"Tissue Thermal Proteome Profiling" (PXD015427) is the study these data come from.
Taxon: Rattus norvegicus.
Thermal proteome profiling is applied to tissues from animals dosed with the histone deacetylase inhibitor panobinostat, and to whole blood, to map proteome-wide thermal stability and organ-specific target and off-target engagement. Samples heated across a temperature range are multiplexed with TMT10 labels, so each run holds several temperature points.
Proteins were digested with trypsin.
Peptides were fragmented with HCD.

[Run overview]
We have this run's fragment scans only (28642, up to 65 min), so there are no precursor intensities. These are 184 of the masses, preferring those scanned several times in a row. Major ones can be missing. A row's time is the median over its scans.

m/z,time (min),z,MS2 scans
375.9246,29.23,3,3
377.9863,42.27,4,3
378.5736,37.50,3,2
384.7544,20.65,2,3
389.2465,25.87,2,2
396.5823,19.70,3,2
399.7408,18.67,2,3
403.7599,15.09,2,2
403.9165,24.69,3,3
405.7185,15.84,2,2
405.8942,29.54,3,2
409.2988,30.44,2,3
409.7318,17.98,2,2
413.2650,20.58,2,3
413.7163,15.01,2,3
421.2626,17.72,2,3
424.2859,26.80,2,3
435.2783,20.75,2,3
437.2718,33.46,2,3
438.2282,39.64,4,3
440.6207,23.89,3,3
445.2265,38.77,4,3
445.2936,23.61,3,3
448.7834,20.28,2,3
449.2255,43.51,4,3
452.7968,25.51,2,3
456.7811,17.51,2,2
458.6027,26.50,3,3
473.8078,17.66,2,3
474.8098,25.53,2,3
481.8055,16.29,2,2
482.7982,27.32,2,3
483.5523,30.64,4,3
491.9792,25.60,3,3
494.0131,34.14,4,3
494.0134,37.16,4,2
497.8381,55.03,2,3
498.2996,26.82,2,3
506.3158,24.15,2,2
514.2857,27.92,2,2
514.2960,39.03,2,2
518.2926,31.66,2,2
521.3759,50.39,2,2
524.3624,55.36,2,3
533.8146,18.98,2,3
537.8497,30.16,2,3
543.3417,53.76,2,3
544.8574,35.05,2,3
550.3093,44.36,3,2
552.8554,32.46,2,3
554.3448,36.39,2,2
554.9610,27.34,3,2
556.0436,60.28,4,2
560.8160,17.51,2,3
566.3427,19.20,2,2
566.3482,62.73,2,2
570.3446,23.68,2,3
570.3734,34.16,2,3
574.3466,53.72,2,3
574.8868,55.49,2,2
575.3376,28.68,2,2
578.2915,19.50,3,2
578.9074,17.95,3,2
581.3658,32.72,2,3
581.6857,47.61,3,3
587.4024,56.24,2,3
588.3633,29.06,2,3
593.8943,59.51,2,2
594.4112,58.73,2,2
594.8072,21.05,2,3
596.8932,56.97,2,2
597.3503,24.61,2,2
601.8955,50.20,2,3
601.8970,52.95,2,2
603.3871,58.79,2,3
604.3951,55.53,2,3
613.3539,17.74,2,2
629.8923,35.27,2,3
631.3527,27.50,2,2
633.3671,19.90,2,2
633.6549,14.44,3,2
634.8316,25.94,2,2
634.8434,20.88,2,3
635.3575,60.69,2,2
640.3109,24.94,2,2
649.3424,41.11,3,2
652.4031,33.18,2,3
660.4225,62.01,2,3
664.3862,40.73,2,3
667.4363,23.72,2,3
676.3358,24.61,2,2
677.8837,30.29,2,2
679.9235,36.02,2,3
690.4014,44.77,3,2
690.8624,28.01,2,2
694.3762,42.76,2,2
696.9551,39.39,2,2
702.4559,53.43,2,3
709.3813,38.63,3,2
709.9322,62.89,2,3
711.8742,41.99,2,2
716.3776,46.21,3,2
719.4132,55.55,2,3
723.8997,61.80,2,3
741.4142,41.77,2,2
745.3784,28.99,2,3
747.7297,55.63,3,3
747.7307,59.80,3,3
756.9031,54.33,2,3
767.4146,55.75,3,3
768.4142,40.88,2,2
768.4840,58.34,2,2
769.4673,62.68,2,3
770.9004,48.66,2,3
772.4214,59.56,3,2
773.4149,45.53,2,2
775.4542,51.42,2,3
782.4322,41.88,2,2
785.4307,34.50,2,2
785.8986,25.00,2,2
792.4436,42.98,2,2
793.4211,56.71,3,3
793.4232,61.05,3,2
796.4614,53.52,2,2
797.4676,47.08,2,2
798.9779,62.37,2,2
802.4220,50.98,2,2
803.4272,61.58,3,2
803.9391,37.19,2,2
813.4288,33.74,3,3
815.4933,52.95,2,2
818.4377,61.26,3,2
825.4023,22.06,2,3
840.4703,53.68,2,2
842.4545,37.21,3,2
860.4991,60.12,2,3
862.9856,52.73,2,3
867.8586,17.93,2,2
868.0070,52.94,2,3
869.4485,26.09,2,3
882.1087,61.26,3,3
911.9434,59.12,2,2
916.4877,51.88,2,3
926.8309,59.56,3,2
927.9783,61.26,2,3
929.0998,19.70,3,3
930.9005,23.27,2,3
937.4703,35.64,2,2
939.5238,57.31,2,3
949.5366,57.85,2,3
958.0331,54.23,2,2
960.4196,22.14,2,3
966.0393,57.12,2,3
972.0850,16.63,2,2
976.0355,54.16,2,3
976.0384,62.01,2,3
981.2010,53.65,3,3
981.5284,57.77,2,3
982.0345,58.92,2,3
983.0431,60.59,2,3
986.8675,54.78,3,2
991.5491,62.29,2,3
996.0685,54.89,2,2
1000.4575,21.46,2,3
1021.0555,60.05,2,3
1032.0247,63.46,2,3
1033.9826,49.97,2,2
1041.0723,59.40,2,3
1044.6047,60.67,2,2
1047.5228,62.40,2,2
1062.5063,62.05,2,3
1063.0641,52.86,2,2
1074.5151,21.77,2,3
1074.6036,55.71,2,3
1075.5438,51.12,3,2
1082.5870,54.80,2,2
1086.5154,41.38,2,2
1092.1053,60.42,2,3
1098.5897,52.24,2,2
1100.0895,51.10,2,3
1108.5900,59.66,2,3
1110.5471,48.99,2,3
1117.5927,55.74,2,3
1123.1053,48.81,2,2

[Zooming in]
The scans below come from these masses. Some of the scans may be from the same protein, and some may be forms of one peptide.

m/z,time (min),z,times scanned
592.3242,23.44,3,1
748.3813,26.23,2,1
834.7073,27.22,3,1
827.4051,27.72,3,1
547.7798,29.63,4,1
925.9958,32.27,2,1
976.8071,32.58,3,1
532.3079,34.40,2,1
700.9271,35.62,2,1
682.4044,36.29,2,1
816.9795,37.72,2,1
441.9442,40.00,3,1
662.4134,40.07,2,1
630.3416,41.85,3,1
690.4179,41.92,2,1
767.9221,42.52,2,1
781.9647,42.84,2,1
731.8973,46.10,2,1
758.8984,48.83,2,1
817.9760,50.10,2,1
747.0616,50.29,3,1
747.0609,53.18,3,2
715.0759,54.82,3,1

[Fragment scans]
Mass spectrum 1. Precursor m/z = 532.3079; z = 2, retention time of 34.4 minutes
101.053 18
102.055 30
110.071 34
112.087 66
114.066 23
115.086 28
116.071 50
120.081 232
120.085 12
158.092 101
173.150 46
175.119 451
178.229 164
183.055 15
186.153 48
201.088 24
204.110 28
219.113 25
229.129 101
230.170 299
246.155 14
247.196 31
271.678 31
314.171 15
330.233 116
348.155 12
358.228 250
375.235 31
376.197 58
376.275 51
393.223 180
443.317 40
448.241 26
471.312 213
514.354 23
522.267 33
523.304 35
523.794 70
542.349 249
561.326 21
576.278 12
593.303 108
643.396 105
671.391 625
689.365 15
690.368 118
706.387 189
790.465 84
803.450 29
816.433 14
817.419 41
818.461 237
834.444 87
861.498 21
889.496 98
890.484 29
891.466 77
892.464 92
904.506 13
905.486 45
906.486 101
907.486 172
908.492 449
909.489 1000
Call: (tmt)-QLAEFAR
Assignment confidence: secure, 99%
Runners-up: none found
From: Transcription factor YY2 (Yy1, Q8CHJ4)
Fragment assignments:
102.055: imm(E)
112.087: imm(R-NH3)
120.081: imm(F)
158.092: y1-NH3
175.119: y1
201.088: int AE
219.113: int FA
229.129: y2-NH3
230.170: tag ion
246.155: y2
314.171: int LAE
330.233: a1
348.155: int AEF
358.228: b1
376.197: y3-NH3
393.223: y3
443.317: a2
471.312: b2
514.354: a3
522.267: y4
523.304: precursor-H2O++
523.794: precursor-NH3++
542.349: b3
576.278: y5-NH3
593.303: y5
643.396: a4
671.391: b4
689.365: y6-NH3
706.387: y6
790.465: a5
818.461: b5
861.498: a6
889.496: b6

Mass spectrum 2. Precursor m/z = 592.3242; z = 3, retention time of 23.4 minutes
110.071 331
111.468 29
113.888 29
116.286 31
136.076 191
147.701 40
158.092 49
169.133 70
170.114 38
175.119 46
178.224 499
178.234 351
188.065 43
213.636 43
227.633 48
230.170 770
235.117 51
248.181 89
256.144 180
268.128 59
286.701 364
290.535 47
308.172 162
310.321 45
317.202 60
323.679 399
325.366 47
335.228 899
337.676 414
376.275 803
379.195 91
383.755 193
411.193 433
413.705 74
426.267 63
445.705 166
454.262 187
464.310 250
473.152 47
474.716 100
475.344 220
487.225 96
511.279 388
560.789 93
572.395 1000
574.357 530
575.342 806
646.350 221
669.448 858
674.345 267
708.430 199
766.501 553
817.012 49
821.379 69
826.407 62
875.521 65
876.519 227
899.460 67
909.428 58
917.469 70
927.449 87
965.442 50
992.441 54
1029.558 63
Call: (tmt)-SHGYM(ox)STPPPVK(tmt)
Assignment confidence: secure, 99%
Runners-up: none found
From: Protein FAM210A (Fam210a, Q5XIJ4)
Fragment assignments:
110.071: imm(H)
136.076: imm(Y)
227.633: b2++
230.170: tag ion
256.144: b3++
286.701: y3++
317.202: b1
335.228: y4++
337.676: b4++
376.275: y1
383.755: y5++
411.193: b5++
426.267: a2
445.705: b6-H2O++
454.262: b2
475.344: y2
511.279: b3
572.395: y3
646.350: a4
669.448: y4
674.345: b4
766.501: y5
821.379: b5

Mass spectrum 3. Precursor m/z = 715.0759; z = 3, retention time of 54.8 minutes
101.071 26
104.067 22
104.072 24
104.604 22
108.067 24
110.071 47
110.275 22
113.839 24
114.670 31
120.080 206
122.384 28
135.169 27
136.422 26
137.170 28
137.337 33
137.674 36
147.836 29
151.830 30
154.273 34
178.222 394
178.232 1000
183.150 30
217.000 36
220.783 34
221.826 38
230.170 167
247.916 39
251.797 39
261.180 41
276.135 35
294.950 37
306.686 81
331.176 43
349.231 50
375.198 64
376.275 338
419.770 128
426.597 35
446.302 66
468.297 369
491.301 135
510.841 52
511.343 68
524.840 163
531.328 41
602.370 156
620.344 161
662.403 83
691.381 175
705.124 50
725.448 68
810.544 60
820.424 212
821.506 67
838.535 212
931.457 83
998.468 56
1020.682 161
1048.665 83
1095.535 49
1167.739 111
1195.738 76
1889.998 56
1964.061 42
Call: (tmt)-RPEILPLFQEAEDK(tmt)
Assignment confidence: secure, 99%
Runners-up: none found
From: Cytoplasmic dynein 2 heavy chain 1 (Dync2h1, Q9JJ79)
Fragment assignments:
101.071: imm(Q)
120.080: imm(F)
230.170: tag ion
276.135: int FQ
306.686: b3++
376.275: y1
419.770: b5++
468.297: b6++
491.301: y2
524.840: b7++
620.344: y3
662.403: b9++
691.381: y4
725.448: b4
810.544: a5
820.424: y5
821.506: b5-NH3
838.535: b5
931.457: y6-NH3
1020.682: a7
1048.665: b7
1167.739: a8
1195.738: b8

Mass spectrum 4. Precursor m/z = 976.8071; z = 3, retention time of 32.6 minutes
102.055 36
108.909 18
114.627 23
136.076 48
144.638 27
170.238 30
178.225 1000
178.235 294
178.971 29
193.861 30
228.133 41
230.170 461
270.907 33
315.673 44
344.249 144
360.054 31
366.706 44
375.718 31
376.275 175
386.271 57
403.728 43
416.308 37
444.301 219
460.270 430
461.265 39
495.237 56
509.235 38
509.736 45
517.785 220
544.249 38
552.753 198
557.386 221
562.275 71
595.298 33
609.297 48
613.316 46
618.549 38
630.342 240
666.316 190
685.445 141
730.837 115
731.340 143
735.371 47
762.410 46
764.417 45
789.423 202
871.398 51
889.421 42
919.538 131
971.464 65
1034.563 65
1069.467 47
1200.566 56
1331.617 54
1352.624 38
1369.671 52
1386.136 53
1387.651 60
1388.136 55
Call: (tmt)-REDEEESLNEVGYDDIGGC(cam)RK(tmt)
Assignment confidence: secure, 99%
Runners-up: none found
From: Transitional endoplasmic reticulum ATPase (Vcp, P46462)
Fragment assignments:
102.055: imm(E)
136.076: imm(Y)
228.133: int LN
230.170: tag ion
315.673: b3++
366.706: y4-NH3++
376.275: y1
386.271: b1
403.728: y5++
460.270: y6++
509.235: b6++
509.736: b6++ M+1
517.785: y7++
552.753: b7++
609.297: b8++
613.316: b3-NH3
630.342: b3
666.316: b9++
730.837: b10++
731.340: b10++ M+1
789.423: y5-NH3
871.398: b5-NH3
919.538: y6
1034.563: y7
1200.566: b8-NH3
1331.617: b9
1369.671: y10

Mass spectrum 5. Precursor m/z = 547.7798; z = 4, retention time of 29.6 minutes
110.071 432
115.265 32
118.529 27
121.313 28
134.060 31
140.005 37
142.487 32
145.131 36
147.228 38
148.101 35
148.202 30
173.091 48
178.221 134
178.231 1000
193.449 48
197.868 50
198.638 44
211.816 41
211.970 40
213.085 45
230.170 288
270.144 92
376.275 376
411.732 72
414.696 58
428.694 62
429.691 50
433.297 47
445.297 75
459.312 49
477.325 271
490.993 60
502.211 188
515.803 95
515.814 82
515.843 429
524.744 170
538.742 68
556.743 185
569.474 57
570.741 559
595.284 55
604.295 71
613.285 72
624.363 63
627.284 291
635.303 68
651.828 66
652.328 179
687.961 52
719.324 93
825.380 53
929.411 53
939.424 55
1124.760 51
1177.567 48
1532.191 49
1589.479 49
Call: (tmt)-C(cam)VDDHM(ox)HLIPTM(ox)TK(tmt)
Assignment confidence: secure, 99%
Runners-up: none found
From: Protein FAM136A (Fam136a, B0BN94)
Fragment assignments:
110.071: imm(H)
230.170: tag ion
376.275: y1
411.732: y5++
428.694: b5++
459.312: y2-H2O
477.325: y2
502.211: b6++
515.814: y7-H2O++
570.741: b7++
604.295: b3
624.363: y3
627.284: b8++
719.324: b4
939.424: b6-CH4SO

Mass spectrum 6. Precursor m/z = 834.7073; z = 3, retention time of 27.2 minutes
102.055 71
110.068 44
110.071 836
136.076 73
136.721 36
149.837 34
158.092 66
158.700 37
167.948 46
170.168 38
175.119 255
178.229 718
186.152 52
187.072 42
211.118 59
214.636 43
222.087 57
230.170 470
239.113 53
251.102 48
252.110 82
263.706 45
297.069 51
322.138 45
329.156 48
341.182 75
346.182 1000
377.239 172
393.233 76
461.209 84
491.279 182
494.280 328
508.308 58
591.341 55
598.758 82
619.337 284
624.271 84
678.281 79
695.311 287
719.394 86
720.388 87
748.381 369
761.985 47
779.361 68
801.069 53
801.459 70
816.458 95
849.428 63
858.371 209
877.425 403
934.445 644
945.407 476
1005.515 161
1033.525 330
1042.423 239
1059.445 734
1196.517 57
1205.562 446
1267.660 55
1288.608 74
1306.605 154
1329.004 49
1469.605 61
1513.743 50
Call: (tmt)-FNQEEGVGDTHNSYAYDGNR
Assignment confidence: secure, 99%
Runners-up: none found
From: E3 ubiquitin-protein ligase RNF123 (Rnf123, D3ZXK7)
Fragment assignments:
102.055: imm(E)
110.071: imm(H)
136.076: imm(Y)
158.092: y1-NH3
175.119: y1
187.072: int EG
211.118: int TH-CO
230.170: tag ion
239.113: int TH
251.102: int SY
252.110: int HN
322.138: int SYA
329.156: y3-NH3
346.182: y3
377.239: b1
461.209: y4
491.279: b2
591.341: a3
598.758: y10++
619.337: b3
624.271: y5
678.281: y6-NH3
695.311: y6
720.388: a4
748.381: b4
779.361: b12++
849.428: a5
858.371: y7
877.425: b5
934.445: b6
945.407: y8
1005.515: a7
1033.525: b7
1042.423: y9-NH3
1059.445: y9
1196.517: y10
1205.562: b9
1288.608: b10-H2O
1306.605: b10
1469.605: y13

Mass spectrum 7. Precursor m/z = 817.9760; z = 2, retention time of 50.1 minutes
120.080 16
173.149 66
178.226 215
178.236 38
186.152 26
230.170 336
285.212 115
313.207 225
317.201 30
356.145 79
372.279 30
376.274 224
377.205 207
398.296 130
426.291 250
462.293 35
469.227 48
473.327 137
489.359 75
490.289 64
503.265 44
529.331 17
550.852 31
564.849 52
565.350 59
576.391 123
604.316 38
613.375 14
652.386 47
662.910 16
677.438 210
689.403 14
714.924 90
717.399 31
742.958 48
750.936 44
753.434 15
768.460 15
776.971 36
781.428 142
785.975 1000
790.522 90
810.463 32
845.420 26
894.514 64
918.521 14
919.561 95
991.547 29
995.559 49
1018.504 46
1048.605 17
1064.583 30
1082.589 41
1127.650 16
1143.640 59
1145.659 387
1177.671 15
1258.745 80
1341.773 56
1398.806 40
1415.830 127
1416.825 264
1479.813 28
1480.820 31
Call: (tmt)-M(ox)LPEEITSLK(tmt)
Assignment confidence: secure, 99%
Runners-up: none found
From: Leucine rich repeat containing 40 (Lrrc40, A0A8I6GL58)
Fragment assignments:
230.170: tag ion
356.145: int PEE
376.274: y1
377.205: b1
426.291: b2-CH4SO
462.293: a2
469.227: int LPEE
489.359: y2
490.289: b2
576.391: y3
652.386: b4-CH4SO
677.438: y4
781.428: b5-CH4SO
785.975: precursor-CH4SO++
790.522: y5
845.420: b5
894.514: b6-CH4SO
919.561: y6
995.559: b7-CH4SO
1048.605: y7
1082.589: b8-CH4SO
1127.650: y8-H2O
1145.659: y8
1258.745: y9

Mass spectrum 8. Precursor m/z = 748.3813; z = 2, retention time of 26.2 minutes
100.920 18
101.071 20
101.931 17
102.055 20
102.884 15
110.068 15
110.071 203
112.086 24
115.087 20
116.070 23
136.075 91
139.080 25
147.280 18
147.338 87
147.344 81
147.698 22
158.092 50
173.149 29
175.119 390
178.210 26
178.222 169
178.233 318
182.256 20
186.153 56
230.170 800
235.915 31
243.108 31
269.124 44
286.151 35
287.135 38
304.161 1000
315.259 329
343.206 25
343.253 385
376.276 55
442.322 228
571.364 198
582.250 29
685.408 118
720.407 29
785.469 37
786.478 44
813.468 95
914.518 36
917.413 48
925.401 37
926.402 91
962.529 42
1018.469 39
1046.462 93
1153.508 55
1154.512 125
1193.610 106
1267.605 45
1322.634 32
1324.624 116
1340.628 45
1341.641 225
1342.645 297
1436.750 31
Call: (tmt)-IVENQTYDER
Assignment confidence: secure, 99%
Runners-up: none found
From: Intraflagellar transport protein 46 homolog (Ift46, A0A8L2R0P7)
Fragment assignments:
101.071: imm(Q)
102.055: imm(E)
112.086: imm(R-NH3)
136.075: imm(Y)
158.092: y1-NH3
175.119: y1
230.170: tag ion
243.108: int NQ
286.151: y2-H2O
287.135: y2-NH3
304.161: y2
315.259: a1
343.253: b1
442.322: b2
571.364: b3
582.250: y4
685.408: b4
785.469: a5
813.468: b5
914.518: b6
925.401: y7
1153.508: y9

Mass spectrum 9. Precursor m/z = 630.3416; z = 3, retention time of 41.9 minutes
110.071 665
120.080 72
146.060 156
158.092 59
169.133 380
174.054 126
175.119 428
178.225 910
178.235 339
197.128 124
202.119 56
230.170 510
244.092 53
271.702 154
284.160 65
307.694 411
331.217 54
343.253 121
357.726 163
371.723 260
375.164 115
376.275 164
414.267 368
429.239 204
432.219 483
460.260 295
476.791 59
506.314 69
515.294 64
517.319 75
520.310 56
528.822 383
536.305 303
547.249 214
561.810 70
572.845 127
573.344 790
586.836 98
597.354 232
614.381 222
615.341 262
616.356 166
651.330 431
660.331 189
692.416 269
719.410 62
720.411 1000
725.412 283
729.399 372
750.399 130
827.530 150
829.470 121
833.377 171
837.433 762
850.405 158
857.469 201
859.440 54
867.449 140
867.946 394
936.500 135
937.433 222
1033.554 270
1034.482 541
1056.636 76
Call: (tmt)-IRDQLPSW(kyn)IDQER
Assignment confidence: probable, 90%
Runners-up: none found
From: Cytoplasmic dynein 2 heavy chain 1 (Dync2h1, Q9JJ79)
Fragment assignments:
158.092: y1-NH3
175.119: y1
230.170: tag ion
307.694: b3++
343.253: b1
371.723: b4++
375.164: int PSW(kyn)
432.219: y3
476.791: b6++
520.310: b7++
547.249: y4
597.354: b3-NH3
614.381: b3
615.341: b8++
660.331: y5
725.412: b4-NH3
729.399: b10++
833.377: y6-NH3
850.405: y6
937.433: y7
1034.482: y8

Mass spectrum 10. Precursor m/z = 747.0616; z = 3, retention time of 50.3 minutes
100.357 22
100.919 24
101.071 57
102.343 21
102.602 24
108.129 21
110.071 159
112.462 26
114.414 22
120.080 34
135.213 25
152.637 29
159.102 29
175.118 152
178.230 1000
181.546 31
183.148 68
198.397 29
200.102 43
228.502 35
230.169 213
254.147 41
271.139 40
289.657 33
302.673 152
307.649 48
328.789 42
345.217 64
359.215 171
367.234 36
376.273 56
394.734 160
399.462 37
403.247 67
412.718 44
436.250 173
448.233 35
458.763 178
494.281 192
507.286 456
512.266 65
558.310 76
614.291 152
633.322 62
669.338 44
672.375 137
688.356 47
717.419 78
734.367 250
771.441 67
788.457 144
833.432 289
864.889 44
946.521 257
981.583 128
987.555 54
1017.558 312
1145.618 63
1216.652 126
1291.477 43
Call: (tmt)-C(cam)H(ox)APLAQAQALVTSELER
Assignment confidence: favoured, 75%
Runners-up: none found
From: Protein FAM136A (Fam136a, B0BN94), if the peptide is right
Fragment assignments:
101.071: imm(Q)
110.071: imm(H)
175.118: y1
230.169: tag ion
271.139: int AQA
307.649: b3++
412.718: b5++
448.233: b6++
512.266: b7++
614.291: b3
633.322: y5
734.367: y6
833.432: y7
946.521: y8
1017.558: y9
1145.618: y10
1216.652: y11

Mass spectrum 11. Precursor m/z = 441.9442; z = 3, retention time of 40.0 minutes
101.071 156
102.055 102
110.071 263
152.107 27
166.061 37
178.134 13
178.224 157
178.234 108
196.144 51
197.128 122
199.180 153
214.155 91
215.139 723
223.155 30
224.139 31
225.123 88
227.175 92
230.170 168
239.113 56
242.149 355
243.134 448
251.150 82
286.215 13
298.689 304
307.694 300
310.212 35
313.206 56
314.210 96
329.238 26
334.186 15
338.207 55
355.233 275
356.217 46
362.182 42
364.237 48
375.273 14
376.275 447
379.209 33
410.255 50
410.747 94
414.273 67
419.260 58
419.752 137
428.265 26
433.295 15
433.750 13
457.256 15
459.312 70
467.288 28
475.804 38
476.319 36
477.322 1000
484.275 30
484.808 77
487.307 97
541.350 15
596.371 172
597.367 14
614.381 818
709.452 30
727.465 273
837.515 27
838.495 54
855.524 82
Call: LEILQIHTK(tmt)
Assignment confidence: secure, 99%
Runners-up: none found
From: Transitional endoplasmic reticulum ATPase (Vcp, P46462)
Fragment assignments:
101.071: imm(Q)
102.055: imm(E)
110.071: imm(H)
199.180: int IL-CO
214.155: int LQ-CO
215.139: a2
223.155: int IH-CO
225.123: b2-H2O
227.175: int IL
230.170: tag ion
239.113: int HT
242.149: int LQ
243.134: b2
251.150: int IH
298.689: y3-H2O++
307.694: y3++
338.207: b3-H2O
355.233: y4-H2O++
356.217: b3
364.237: y4++
376.275: y1
379.209: int QIH
419.260: y5-H2O++
419.752: y5-NH3++
428.265: y5++
459.312: y2-H2O
475.804: y6-H2O++
477.322: y2
484.275: int EILQ
484.808: y6++
541.350: y7++
596.371: y3-H2O
614.381: y3
709.452: y4-H2O
727.465: y4
837.515: y5-H2O
838.495: y5-NH3
855.524: y5

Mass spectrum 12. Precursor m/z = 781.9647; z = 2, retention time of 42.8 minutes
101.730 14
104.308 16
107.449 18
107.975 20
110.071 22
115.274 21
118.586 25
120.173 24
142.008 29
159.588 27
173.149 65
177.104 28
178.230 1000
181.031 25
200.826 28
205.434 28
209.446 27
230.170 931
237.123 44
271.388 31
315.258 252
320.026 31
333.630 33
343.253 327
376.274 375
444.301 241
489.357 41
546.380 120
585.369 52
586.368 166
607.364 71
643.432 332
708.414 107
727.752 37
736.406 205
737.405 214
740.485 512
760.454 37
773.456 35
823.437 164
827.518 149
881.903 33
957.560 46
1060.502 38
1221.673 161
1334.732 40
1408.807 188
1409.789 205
Call: (tmt)-ITYESPPGLK(tmt)
Assignment confidence: secure, 99%
Runners-up: none found
From: Cytoplasmic dynein 2 heavy chain 1 (Dync2h1, Q9JJ79)
Fragment assignments:
230.170: tag ion
315.258: a1
343.253: b1
376.274: y1
444.301: b2
489.357: y2
546.380: y3
607.364: b3
643.432: y4
708.414: a4
736.406: b4
740.485: y5
823.437: b5
827.518: y6

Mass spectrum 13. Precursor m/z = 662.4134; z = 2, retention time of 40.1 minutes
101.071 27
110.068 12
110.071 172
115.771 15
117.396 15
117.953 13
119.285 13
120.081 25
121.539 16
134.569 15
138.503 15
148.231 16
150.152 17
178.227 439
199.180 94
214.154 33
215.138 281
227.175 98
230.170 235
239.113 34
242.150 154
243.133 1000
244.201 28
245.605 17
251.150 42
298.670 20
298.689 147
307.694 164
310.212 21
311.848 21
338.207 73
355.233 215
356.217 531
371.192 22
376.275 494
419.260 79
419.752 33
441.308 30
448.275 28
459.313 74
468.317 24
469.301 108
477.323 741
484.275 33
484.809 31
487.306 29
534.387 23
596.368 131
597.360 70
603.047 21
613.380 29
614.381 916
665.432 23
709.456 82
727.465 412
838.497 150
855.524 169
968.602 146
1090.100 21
Same neutral mass as scan 11, at another charge and at about the same time. Shared peaks include scan 11's b2, b3, y1, y2, y3, y4, y5 and y6++.
Call: LEILQIHTK(tmt)
Assignment confidence: secure, 99%
Runners-up: none found
From: Transitional endoplasmic reticulum ATPase (Vcp, P46462)
Fragment assignments:
101.071: imm(Q)
110.071: imm(H)
199.180: int IL-CO
214.154: int LQ-CO
215.138: a2
227.175: int IL
230.170: tag ion
239.113: int HT
242.150: int LQ
243.133: b2
251.150: int IH
338.207: b3-H2O
355.233: y4-H2O++
356.217: b3
376.275: y1
419.260: y5-H2O++
419.752: y5-NH3++
441.308: a4
459.313: y2-H2O
468.317: int ILQI
469.301: b4
477.323: y2
484.275: int EILQ
484.809: y6++
596.368: y3-H2O
597.360: b5
614.381: y3
709.456: y4-H2O
727.465: y4
838.497: y5-NH3
855.524: y5
968.602: y6

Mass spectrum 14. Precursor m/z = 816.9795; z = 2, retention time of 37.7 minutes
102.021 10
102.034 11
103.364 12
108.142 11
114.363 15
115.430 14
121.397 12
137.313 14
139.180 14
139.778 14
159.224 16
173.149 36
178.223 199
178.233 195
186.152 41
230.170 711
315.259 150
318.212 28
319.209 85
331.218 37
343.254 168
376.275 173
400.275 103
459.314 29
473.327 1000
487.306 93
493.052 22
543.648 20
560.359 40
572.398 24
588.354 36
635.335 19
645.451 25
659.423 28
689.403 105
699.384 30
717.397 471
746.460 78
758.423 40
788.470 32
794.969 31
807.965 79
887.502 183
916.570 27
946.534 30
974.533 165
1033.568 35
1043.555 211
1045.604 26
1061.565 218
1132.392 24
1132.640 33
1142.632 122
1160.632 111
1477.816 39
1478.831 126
Call: (tmt)-LGSTEVASSVPK(tmt)
Assignment confidence: secure, 99%
Runners-up: none found
From: YTH domain-containing family protein (Ythdf2, Q1JU70)
Fragment assignments:
230.170: tag ion
315.259: a1
343.254: b1
376.275: y1
400.275: b2
459.314: a3
473.327: y2
487.306: b3
560.359: a4
572.398: y3
588.354: b4
659.423: y4
689.403: a5
699.384: b5-H2O
717.397: b5
746.460: y5
887.502: b7
916.570: y7
946.534: a8
974.533: b8
1033.568: a9
1043.555: b9-H2O
1045.604: y8
1061.565: b9
1132.640: a10
1142.632: b10-H2O
1160.632: b10

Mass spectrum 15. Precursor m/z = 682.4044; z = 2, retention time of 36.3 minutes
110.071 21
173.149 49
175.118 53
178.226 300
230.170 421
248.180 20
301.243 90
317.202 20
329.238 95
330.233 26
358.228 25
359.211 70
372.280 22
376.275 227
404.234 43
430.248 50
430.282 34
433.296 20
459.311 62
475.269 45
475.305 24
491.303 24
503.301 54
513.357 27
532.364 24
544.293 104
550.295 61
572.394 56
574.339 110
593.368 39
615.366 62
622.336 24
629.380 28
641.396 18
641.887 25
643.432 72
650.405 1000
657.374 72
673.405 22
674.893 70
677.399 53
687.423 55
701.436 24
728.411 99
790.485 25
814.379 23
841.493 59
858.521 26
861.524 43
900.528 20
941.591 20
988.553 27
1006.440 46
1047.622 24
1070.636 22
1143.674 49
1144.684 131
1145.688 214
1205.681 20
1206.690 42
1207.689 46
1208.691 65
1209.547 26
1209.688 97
Call: (tmt)-EANIALM(ox)K(tmt)
Assignment confidence: secure, 99%
Runners-up: none found
From: Glutathione S-transferase A6 (Gsta6, Q6AXY0)
Fragment assignments:
230.170: tag ion
359.211: b1
376.275: y1
430.248: b2
459.311: y2-CH4SO
503.301: y7++
544.293: b3
572.394: y3-CH4SO
629.380: a4
643.432: y4-CH4SO
650.405: precursor-CH4SO++
657.374: b4
673.405: precursor-H2O++
728.411: b5
841.493: b6
941.591: y7-CH4SO
Probable co-eluting peptide: (tmt)-SSVALSVDK(tmt) (2+), giving b2 404.234, y2 491.303, b4 574.339, y4 677.399, b5 687.423, y5 790.485, y6 861.524, b8 988.553, y8 1047.622

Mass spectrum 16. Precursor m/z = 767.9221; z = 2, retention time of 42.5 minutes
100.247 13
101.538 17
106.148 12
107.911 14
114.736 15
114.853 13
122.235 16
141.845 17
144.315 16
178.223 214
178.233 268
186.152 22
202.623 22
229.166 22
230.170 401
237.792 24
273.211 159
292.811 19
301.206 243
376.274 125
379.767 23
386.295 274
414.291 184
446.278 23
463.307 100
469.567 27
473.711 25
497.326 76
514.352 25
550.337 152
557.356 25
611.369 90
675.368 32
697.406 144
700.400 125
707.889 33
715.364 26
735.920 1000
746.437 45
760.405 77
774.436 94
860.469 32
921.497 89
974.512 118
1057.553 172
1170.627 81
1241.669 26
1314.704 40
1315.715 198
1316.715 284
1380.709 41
Call: (tmt)-AIM(ox)NYFSSK(tmt)
Assignment confidence: secure, 99%
Runners-up: none found
From: Glutathione S-transferase A6 (Gsta6, Q6AXY0)
Fragment assignments:
230.170: tag ion
273.211: a1
301.206: b1
376.274: y1
386.295: a2
414.291: b2
446.278: y2-NH3
463.307: y2
497.326: b3-CH4SO
550.337: y3
611.369: b4-CH4SO
675.368: b4
697.406: y4
735.920: precursor-CH4SO++
774.436: b5-CH4SO
860.469: y5
921.497: b6-CH4SO
974.512: y6
1057.553: y7-CH4SO
1170.627: y8-CH4SO

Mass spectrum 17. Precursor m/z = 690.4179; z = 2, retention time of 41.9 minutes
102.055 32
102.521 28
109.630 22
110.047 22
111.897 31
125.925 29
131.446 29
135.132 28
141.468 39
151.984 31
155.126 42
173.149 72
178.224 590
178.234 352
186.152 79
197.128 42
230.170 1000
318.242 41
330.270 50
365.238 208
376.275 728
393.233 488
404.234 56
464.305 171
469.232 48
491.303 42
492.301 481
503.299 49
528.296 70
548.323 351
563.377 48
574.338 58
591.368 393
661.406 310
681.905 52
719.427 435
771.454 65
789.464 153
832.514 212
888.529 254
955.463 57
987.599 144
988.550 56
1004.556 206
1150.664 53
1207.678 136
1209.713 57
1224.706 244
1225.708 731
Call: (tmt)-YVVQIGDK(tmt)
Assignment confidence: secure, 99%
Runners-up: none found
From: Cytoplasmic dynein 2 heavy chain 1 (Dync2h1, Q9JJ79)
Fragment assignments:
230.170: tag ion
365.238: a1
376.275: y1
393.233: b1
464.305: a2
491.303: y2
492.301: b2
548.323: y3
563.377: a3
591.368: b3
661.406: y4
681.905: precursor-NH3++
719.427: b4
771.454: y5-H2O
789.464: y5
832.514: b5
888.529: y6
987.599: y7
1004.556: b7

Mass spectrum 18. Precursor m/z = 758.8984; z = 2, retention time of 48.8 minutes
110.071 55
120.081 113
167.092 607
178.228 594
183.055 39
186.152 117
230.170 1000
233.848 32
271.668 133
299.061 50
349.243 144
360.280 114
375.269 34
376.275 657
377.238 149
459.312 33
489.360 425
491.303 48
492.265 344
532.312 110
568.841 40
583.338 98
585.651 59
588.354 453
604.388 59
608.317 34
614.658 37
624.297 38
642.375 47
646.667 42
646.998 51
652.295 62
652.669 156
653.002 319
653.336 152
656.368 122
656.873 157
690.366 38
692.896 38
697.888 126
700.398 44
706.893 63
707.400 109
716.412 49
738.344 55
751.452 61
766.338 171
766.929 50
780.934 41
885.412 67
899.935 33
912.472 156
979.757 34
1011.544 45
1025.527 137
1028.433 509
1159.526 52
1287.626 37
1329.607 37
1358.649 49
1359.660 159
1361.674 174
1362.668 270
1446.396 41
Call: (tmt)-FDC(cam)NFDLK(tmt)
Assignment confidence: secure, 99%
Runners-up: none found
From: E3 ubiquitin-protein ligase RNF167 (Rnf167, Q5XIL0)
Fragment assignments:
120.081: imm(F)
230.170: tag ion
349.243: a1
376.275: y1
377.238: b1
489.360: y2
492.265: b2
604.388: y3
624.297: a3
652.295: b3
738.344: a4
751.452: y4
766.338: b4
1025.527: y6
1028.433: b6

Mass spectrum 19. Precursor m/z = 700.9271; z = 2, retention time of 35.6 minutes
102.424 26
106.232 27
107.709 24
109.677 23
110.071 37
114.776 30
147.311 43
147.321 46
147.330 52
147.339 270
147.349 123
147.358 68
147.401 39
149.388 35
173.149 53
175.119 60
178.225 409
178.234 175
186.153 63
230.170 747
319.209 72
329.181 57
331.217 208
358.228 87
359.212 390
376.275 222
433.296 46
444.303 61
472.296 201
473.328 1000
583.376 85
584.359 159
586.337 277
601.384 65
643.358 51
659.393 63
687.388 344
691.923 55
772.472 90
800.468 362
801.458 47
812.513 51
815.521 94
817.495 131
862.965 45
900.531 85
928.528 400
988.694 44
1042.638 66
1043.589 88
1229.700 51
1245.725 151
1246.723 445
Call: (tmt)-ELNTLQPK(tmt)
Assignment confidence: secure, 99%
Runners-up: none found
From: Cytoplasmic dynein 2 heavy chain 1 (Dync2h1, Q9JJ79)
Fragment assignments:
230.170: tag ion
329.181: int LNT
331.217: a1
359.212: b1
376.275: y1
444.303: a2
472.296: b2
473.328: y2
583.376: y3-H2O
584.359: y3-NH3
586.337: b3
601.384: y3
659.393: a4
687.388: b4
691.923: precursor-H2O++
772.472: a5
800.468: b5
815.521: y5
900.531: a6
928.528: b6
1042.638: y7

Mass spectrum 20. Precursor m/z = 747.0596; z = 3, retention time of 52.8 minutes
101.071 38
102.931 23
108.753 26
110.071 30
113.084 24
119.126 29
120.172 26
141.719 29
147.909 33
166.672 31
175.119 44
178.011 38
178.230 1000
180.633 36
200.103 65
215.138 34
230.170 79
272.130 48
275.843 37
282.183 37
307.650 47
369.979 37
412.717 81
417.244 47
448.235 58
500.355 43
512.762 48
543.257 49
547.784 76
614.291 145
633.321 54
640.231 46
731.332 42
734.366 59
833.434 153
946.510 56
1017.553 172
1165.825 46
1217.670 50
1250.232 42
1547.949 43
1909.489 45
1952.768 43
Call: (tmt)-C(cam)H(ox)APLAQAQALVTSELER
Assignment confidence: probable, 90%
Runners-up: none found
From: Protein FAM136A (Fam136a, B0BN94)
Fragment assignments:
101.071: imm(Q)
110.071: imm(H)
175.119: y1
230.170: tag ion
272.130: b2++
282.183: int APL
307.650: b3++
412.717: b5++
417.244: y3
448.235: b6++
543.257: b2
547.784: b8++
614.291: b3
633.321: y5
734.366: y6
833.434: y7
946.510: y8
1017.553: y9

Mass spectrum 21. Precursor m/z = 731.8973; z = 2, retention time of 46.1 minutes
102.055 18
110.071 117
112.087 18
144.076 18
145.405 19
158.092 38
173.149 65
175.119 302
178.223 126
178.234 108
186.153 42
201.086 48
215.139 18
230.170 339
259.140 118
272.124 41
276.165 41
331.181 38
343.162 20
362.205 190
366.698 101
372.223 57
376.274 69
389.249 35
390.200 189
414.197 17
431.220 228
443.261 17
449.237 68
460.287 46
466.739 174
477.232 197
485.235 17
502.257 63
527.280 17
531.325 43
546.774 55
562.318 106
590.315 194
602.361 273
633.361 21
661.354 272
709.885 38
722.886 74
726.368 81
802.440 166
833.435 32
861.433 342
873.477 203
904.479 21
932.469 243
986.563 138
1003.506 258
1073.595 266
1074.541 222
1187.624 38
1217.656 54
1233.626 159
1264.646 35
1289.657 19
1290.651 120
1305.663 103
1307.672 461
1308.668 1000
Call: (tmt)-C(cam)SLAAEAAALTR
Assignment confidence: secure, 99%
Runners-up: none found
From: Cytoplasmic dynein 2 intermediate chain 2 (Dync2i2, A0A0G2QC64)
Fragment assignments:
102.055: imm(E)
112.087: imm(R-NH3)
158.092: y1-NH3
175.119: y1
201.086: int AE
215.139: int LT
230.170: tag ion
259.140: y2-NH3
272.124: int AAE
276.165: y2
343.162: int AAEA
362.205: a1
372.223: y3-NH3
389.249: y3
390.200: b1
443.261: y4-NH3
449.237: a2
460.287: y4
477.232: b2
531.325: y5
562.318: a3
590.315: b3
602.361: y6
633.361: a4
661.354: b4
722.886: precursor-H2O++
802.440: y8
833.435: a6
861.433: b6
873.477: y9
904.479: a7
932.469: b7
986.563: y10
1003.506: b8
1073.595: y11
1074.541: b9
1187.624: b10

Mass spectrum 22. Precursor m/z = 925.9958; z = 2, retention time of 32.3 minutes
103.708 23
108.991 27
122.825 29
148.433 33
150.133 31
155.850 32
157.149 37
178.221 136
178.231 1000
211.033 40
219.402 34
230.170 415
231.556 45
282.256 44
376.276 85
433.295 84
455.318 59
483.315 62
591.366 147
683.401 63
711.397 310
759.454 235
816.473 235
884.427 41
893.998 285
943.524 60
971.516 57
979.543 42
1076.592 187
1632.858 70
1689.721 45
Call: (tmt)-M(ox)GLGGNPYGPAGTGK(tmt)
Assignment confidence: secure, 99%
Runners-up: none found
From: Cytoplasmic dynein 2 heavy chain 1 (Dync2h1, Q9JJ79)
Fragment assignments:
230.170: tag ion
376.276: y1
433.295: y2
483.315: b3-CH4SO
591.366: y4
711.397: b6-CH4SO
759.454: y6
816.473: y7
893.998: precursor-CH4SO++
971.516: b8-CH4SO
979.543: y8
1076.592: y9

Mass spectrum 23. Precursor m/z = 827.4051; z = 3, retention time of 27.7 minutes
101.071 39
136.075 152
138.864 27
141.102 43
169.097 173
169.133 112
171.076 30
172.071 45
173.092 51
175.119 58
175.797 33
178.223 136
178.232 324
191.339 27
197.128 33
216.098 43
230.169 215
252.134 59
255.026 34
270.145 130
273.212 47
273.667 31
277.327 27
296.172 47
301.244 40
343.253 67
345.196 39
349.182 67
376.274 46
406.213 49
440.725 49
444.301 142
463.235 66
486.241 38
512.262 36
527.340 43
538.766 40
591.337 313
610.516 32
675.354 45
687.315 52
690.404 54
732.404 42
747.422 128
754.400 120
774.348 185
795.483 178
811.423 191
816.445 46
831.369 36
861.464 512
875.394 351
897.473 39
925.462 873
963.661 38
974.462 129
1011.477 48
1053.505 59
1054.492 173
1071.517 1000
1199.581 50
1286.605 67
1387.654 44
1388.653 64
Call: (tmt)-LTM(ox)YGNPATSQPVTSSNHSSR
Assignment confidence: secure, 99%
Runners-up: none found
From: E3 ubiquitin-protein ligase NEDD4 (Nedd4, Q62940)
Fragment assignments:
101.071: imm(Q)
136.075: imm(Y)
141.102: int PA-CO
169.097: int PA
169.133: int PV-CO
172.071: int GN
173.092: int AT
175.119: y1
197.128: int PV
216.098: int SQ
230.169: tag ion
252.134: int PAT-H2O
270.145: int PAT
343.253: b1
349.182: y3
444.301: b2
486.241: y4
527.340: b3-CH4SO
591.337: b3
687.315: y6
690.404: b4-CH4SO
747.422: b5-CH4SO
754.400: b4
774.348: y7
811.423: b5
861.464: b6-CH4SO
875.394: y8
897.473: a6
925.462: b6
974.462: y9
1053.505: y10-H2O
1054.492: y10-NH3
1071.517: y10
1199.581: y11
1286.605: y12
1387.654: y13
1388.653: y13 M+1

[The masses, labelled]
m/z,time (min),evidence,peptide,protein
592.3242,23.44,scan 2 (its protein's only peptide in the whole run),(tmt)-SHGYM(ox)STPPPVK(tmt),Fam210a (rests on one peptide)
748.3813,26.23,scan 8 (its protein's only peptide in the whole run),(tmt)-IVENQTYDER,Ift46 (rests on one peptide)
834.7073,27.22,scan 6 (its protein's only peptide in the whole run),(tmt)-FNQEEGVGDTHNSYAYDGNR,Rnf123 (rests on one peptide)
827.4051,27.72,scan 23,(tmt)-LTM(ox)YGNPATSQPVTSSNHSSR,Nedd4
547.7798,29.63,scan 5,(tmt)-C(cam)VDDHM(ox)HLIPTM(ox)TK(tmt),Fam136a
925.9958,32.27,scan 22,(tmt)-M(ox)GLGGNPYGPAGTGK(tmt),Dync2h1
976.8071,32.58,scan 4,(tmt)-REDEEESLNEVGYDDIGGC(cam)RK(tmt),Vcp
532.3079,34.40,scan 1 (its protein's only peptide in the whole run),(tmt)-QLAEFAR,Yy1 (rests on one peptide)
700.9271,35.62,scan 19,(tmt)-ELNTLQPK(tmt),Dync2h1
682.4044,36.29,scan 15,(tmt)-EANIALM(ox)K(tmt),Gsta6
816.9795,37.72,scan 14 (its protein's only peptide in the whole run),(tmt)-LGSTEVASSVPK(tmt),Ythdf2 (rests on one peptide)
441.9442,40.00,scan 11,LEILQIHTK(tmt),Vcp
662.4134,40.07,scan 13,LEILQIHTK(tmt),Vcp
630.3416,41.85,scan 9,(tmt)-IRDQLPSW(kyn)IDQER,Dync2h1
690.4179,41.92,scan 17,(tmt)-YVVQIGDK(tmt),Dync2h1
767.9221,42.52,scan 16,(tmt)-AIM(ox)NYFSSK(tmt),Gsta6
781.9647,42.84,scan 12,(tmt)-ITYESPPGLK(tmt),Dync2h1
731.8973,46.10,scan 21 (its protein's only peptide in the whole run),(tmt)-C(cam)SLAAEAAALTR,Dync2i2 (rests on one peptide)
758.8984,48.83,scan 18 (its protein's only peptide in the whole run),(tmt)-FDC(cam)NFDLK(tmt),Rnf167 (rests on one peptide)
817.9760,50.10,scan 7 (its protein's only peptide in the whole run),(tmt)-M(ox)LPEEITSLK(tmt),Lrrc40 (rests on one peptide)
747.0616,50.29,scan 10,(tmt)-C(cam)H(ox)APLAQAQALVTSELER (uncertain),"Fam136a, if the peptide is right"
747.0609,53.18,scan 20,(tmt)-C(cam)H(ox)APLAQAQALVTSELER,Fam136a
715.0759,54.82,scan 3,(tmt)-RPEILPLFQEAEDK(tmt),Dync2h1

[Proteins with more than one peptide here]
- Scans 3, 9, 12, 17, 19 and 22: 6 peptides of Cytoplasmic dynein 2 heavy chain 1 (Dync2h1, Q9JJ79). These scans cover residues 980-993, 1681-1695, 3350-3357, 3609-3621, 3794-3801 and 3827-3836 of its 4306 residues.
- Scans 4, 11 and 13: 2 peptides of Transitional endoplasmic reticulum ATPase (Vcp, P46462). These scans cover residues 191-211 and 378-386 of its 806 residues.
- Scans 5 and 20: 2 peptides of Protein FAM136A (Fam136a, B0BN94). These scans cover residues 57-74 and 114-127 of its 138 residues. Scan 10 may belong here too.
- Scans 15 and 16: 2 peptides of Glutathione S-transferase A6 (Gsta6, Q6AXY0). These scans cover residues 70-78 and 118-125 of its 222 residues.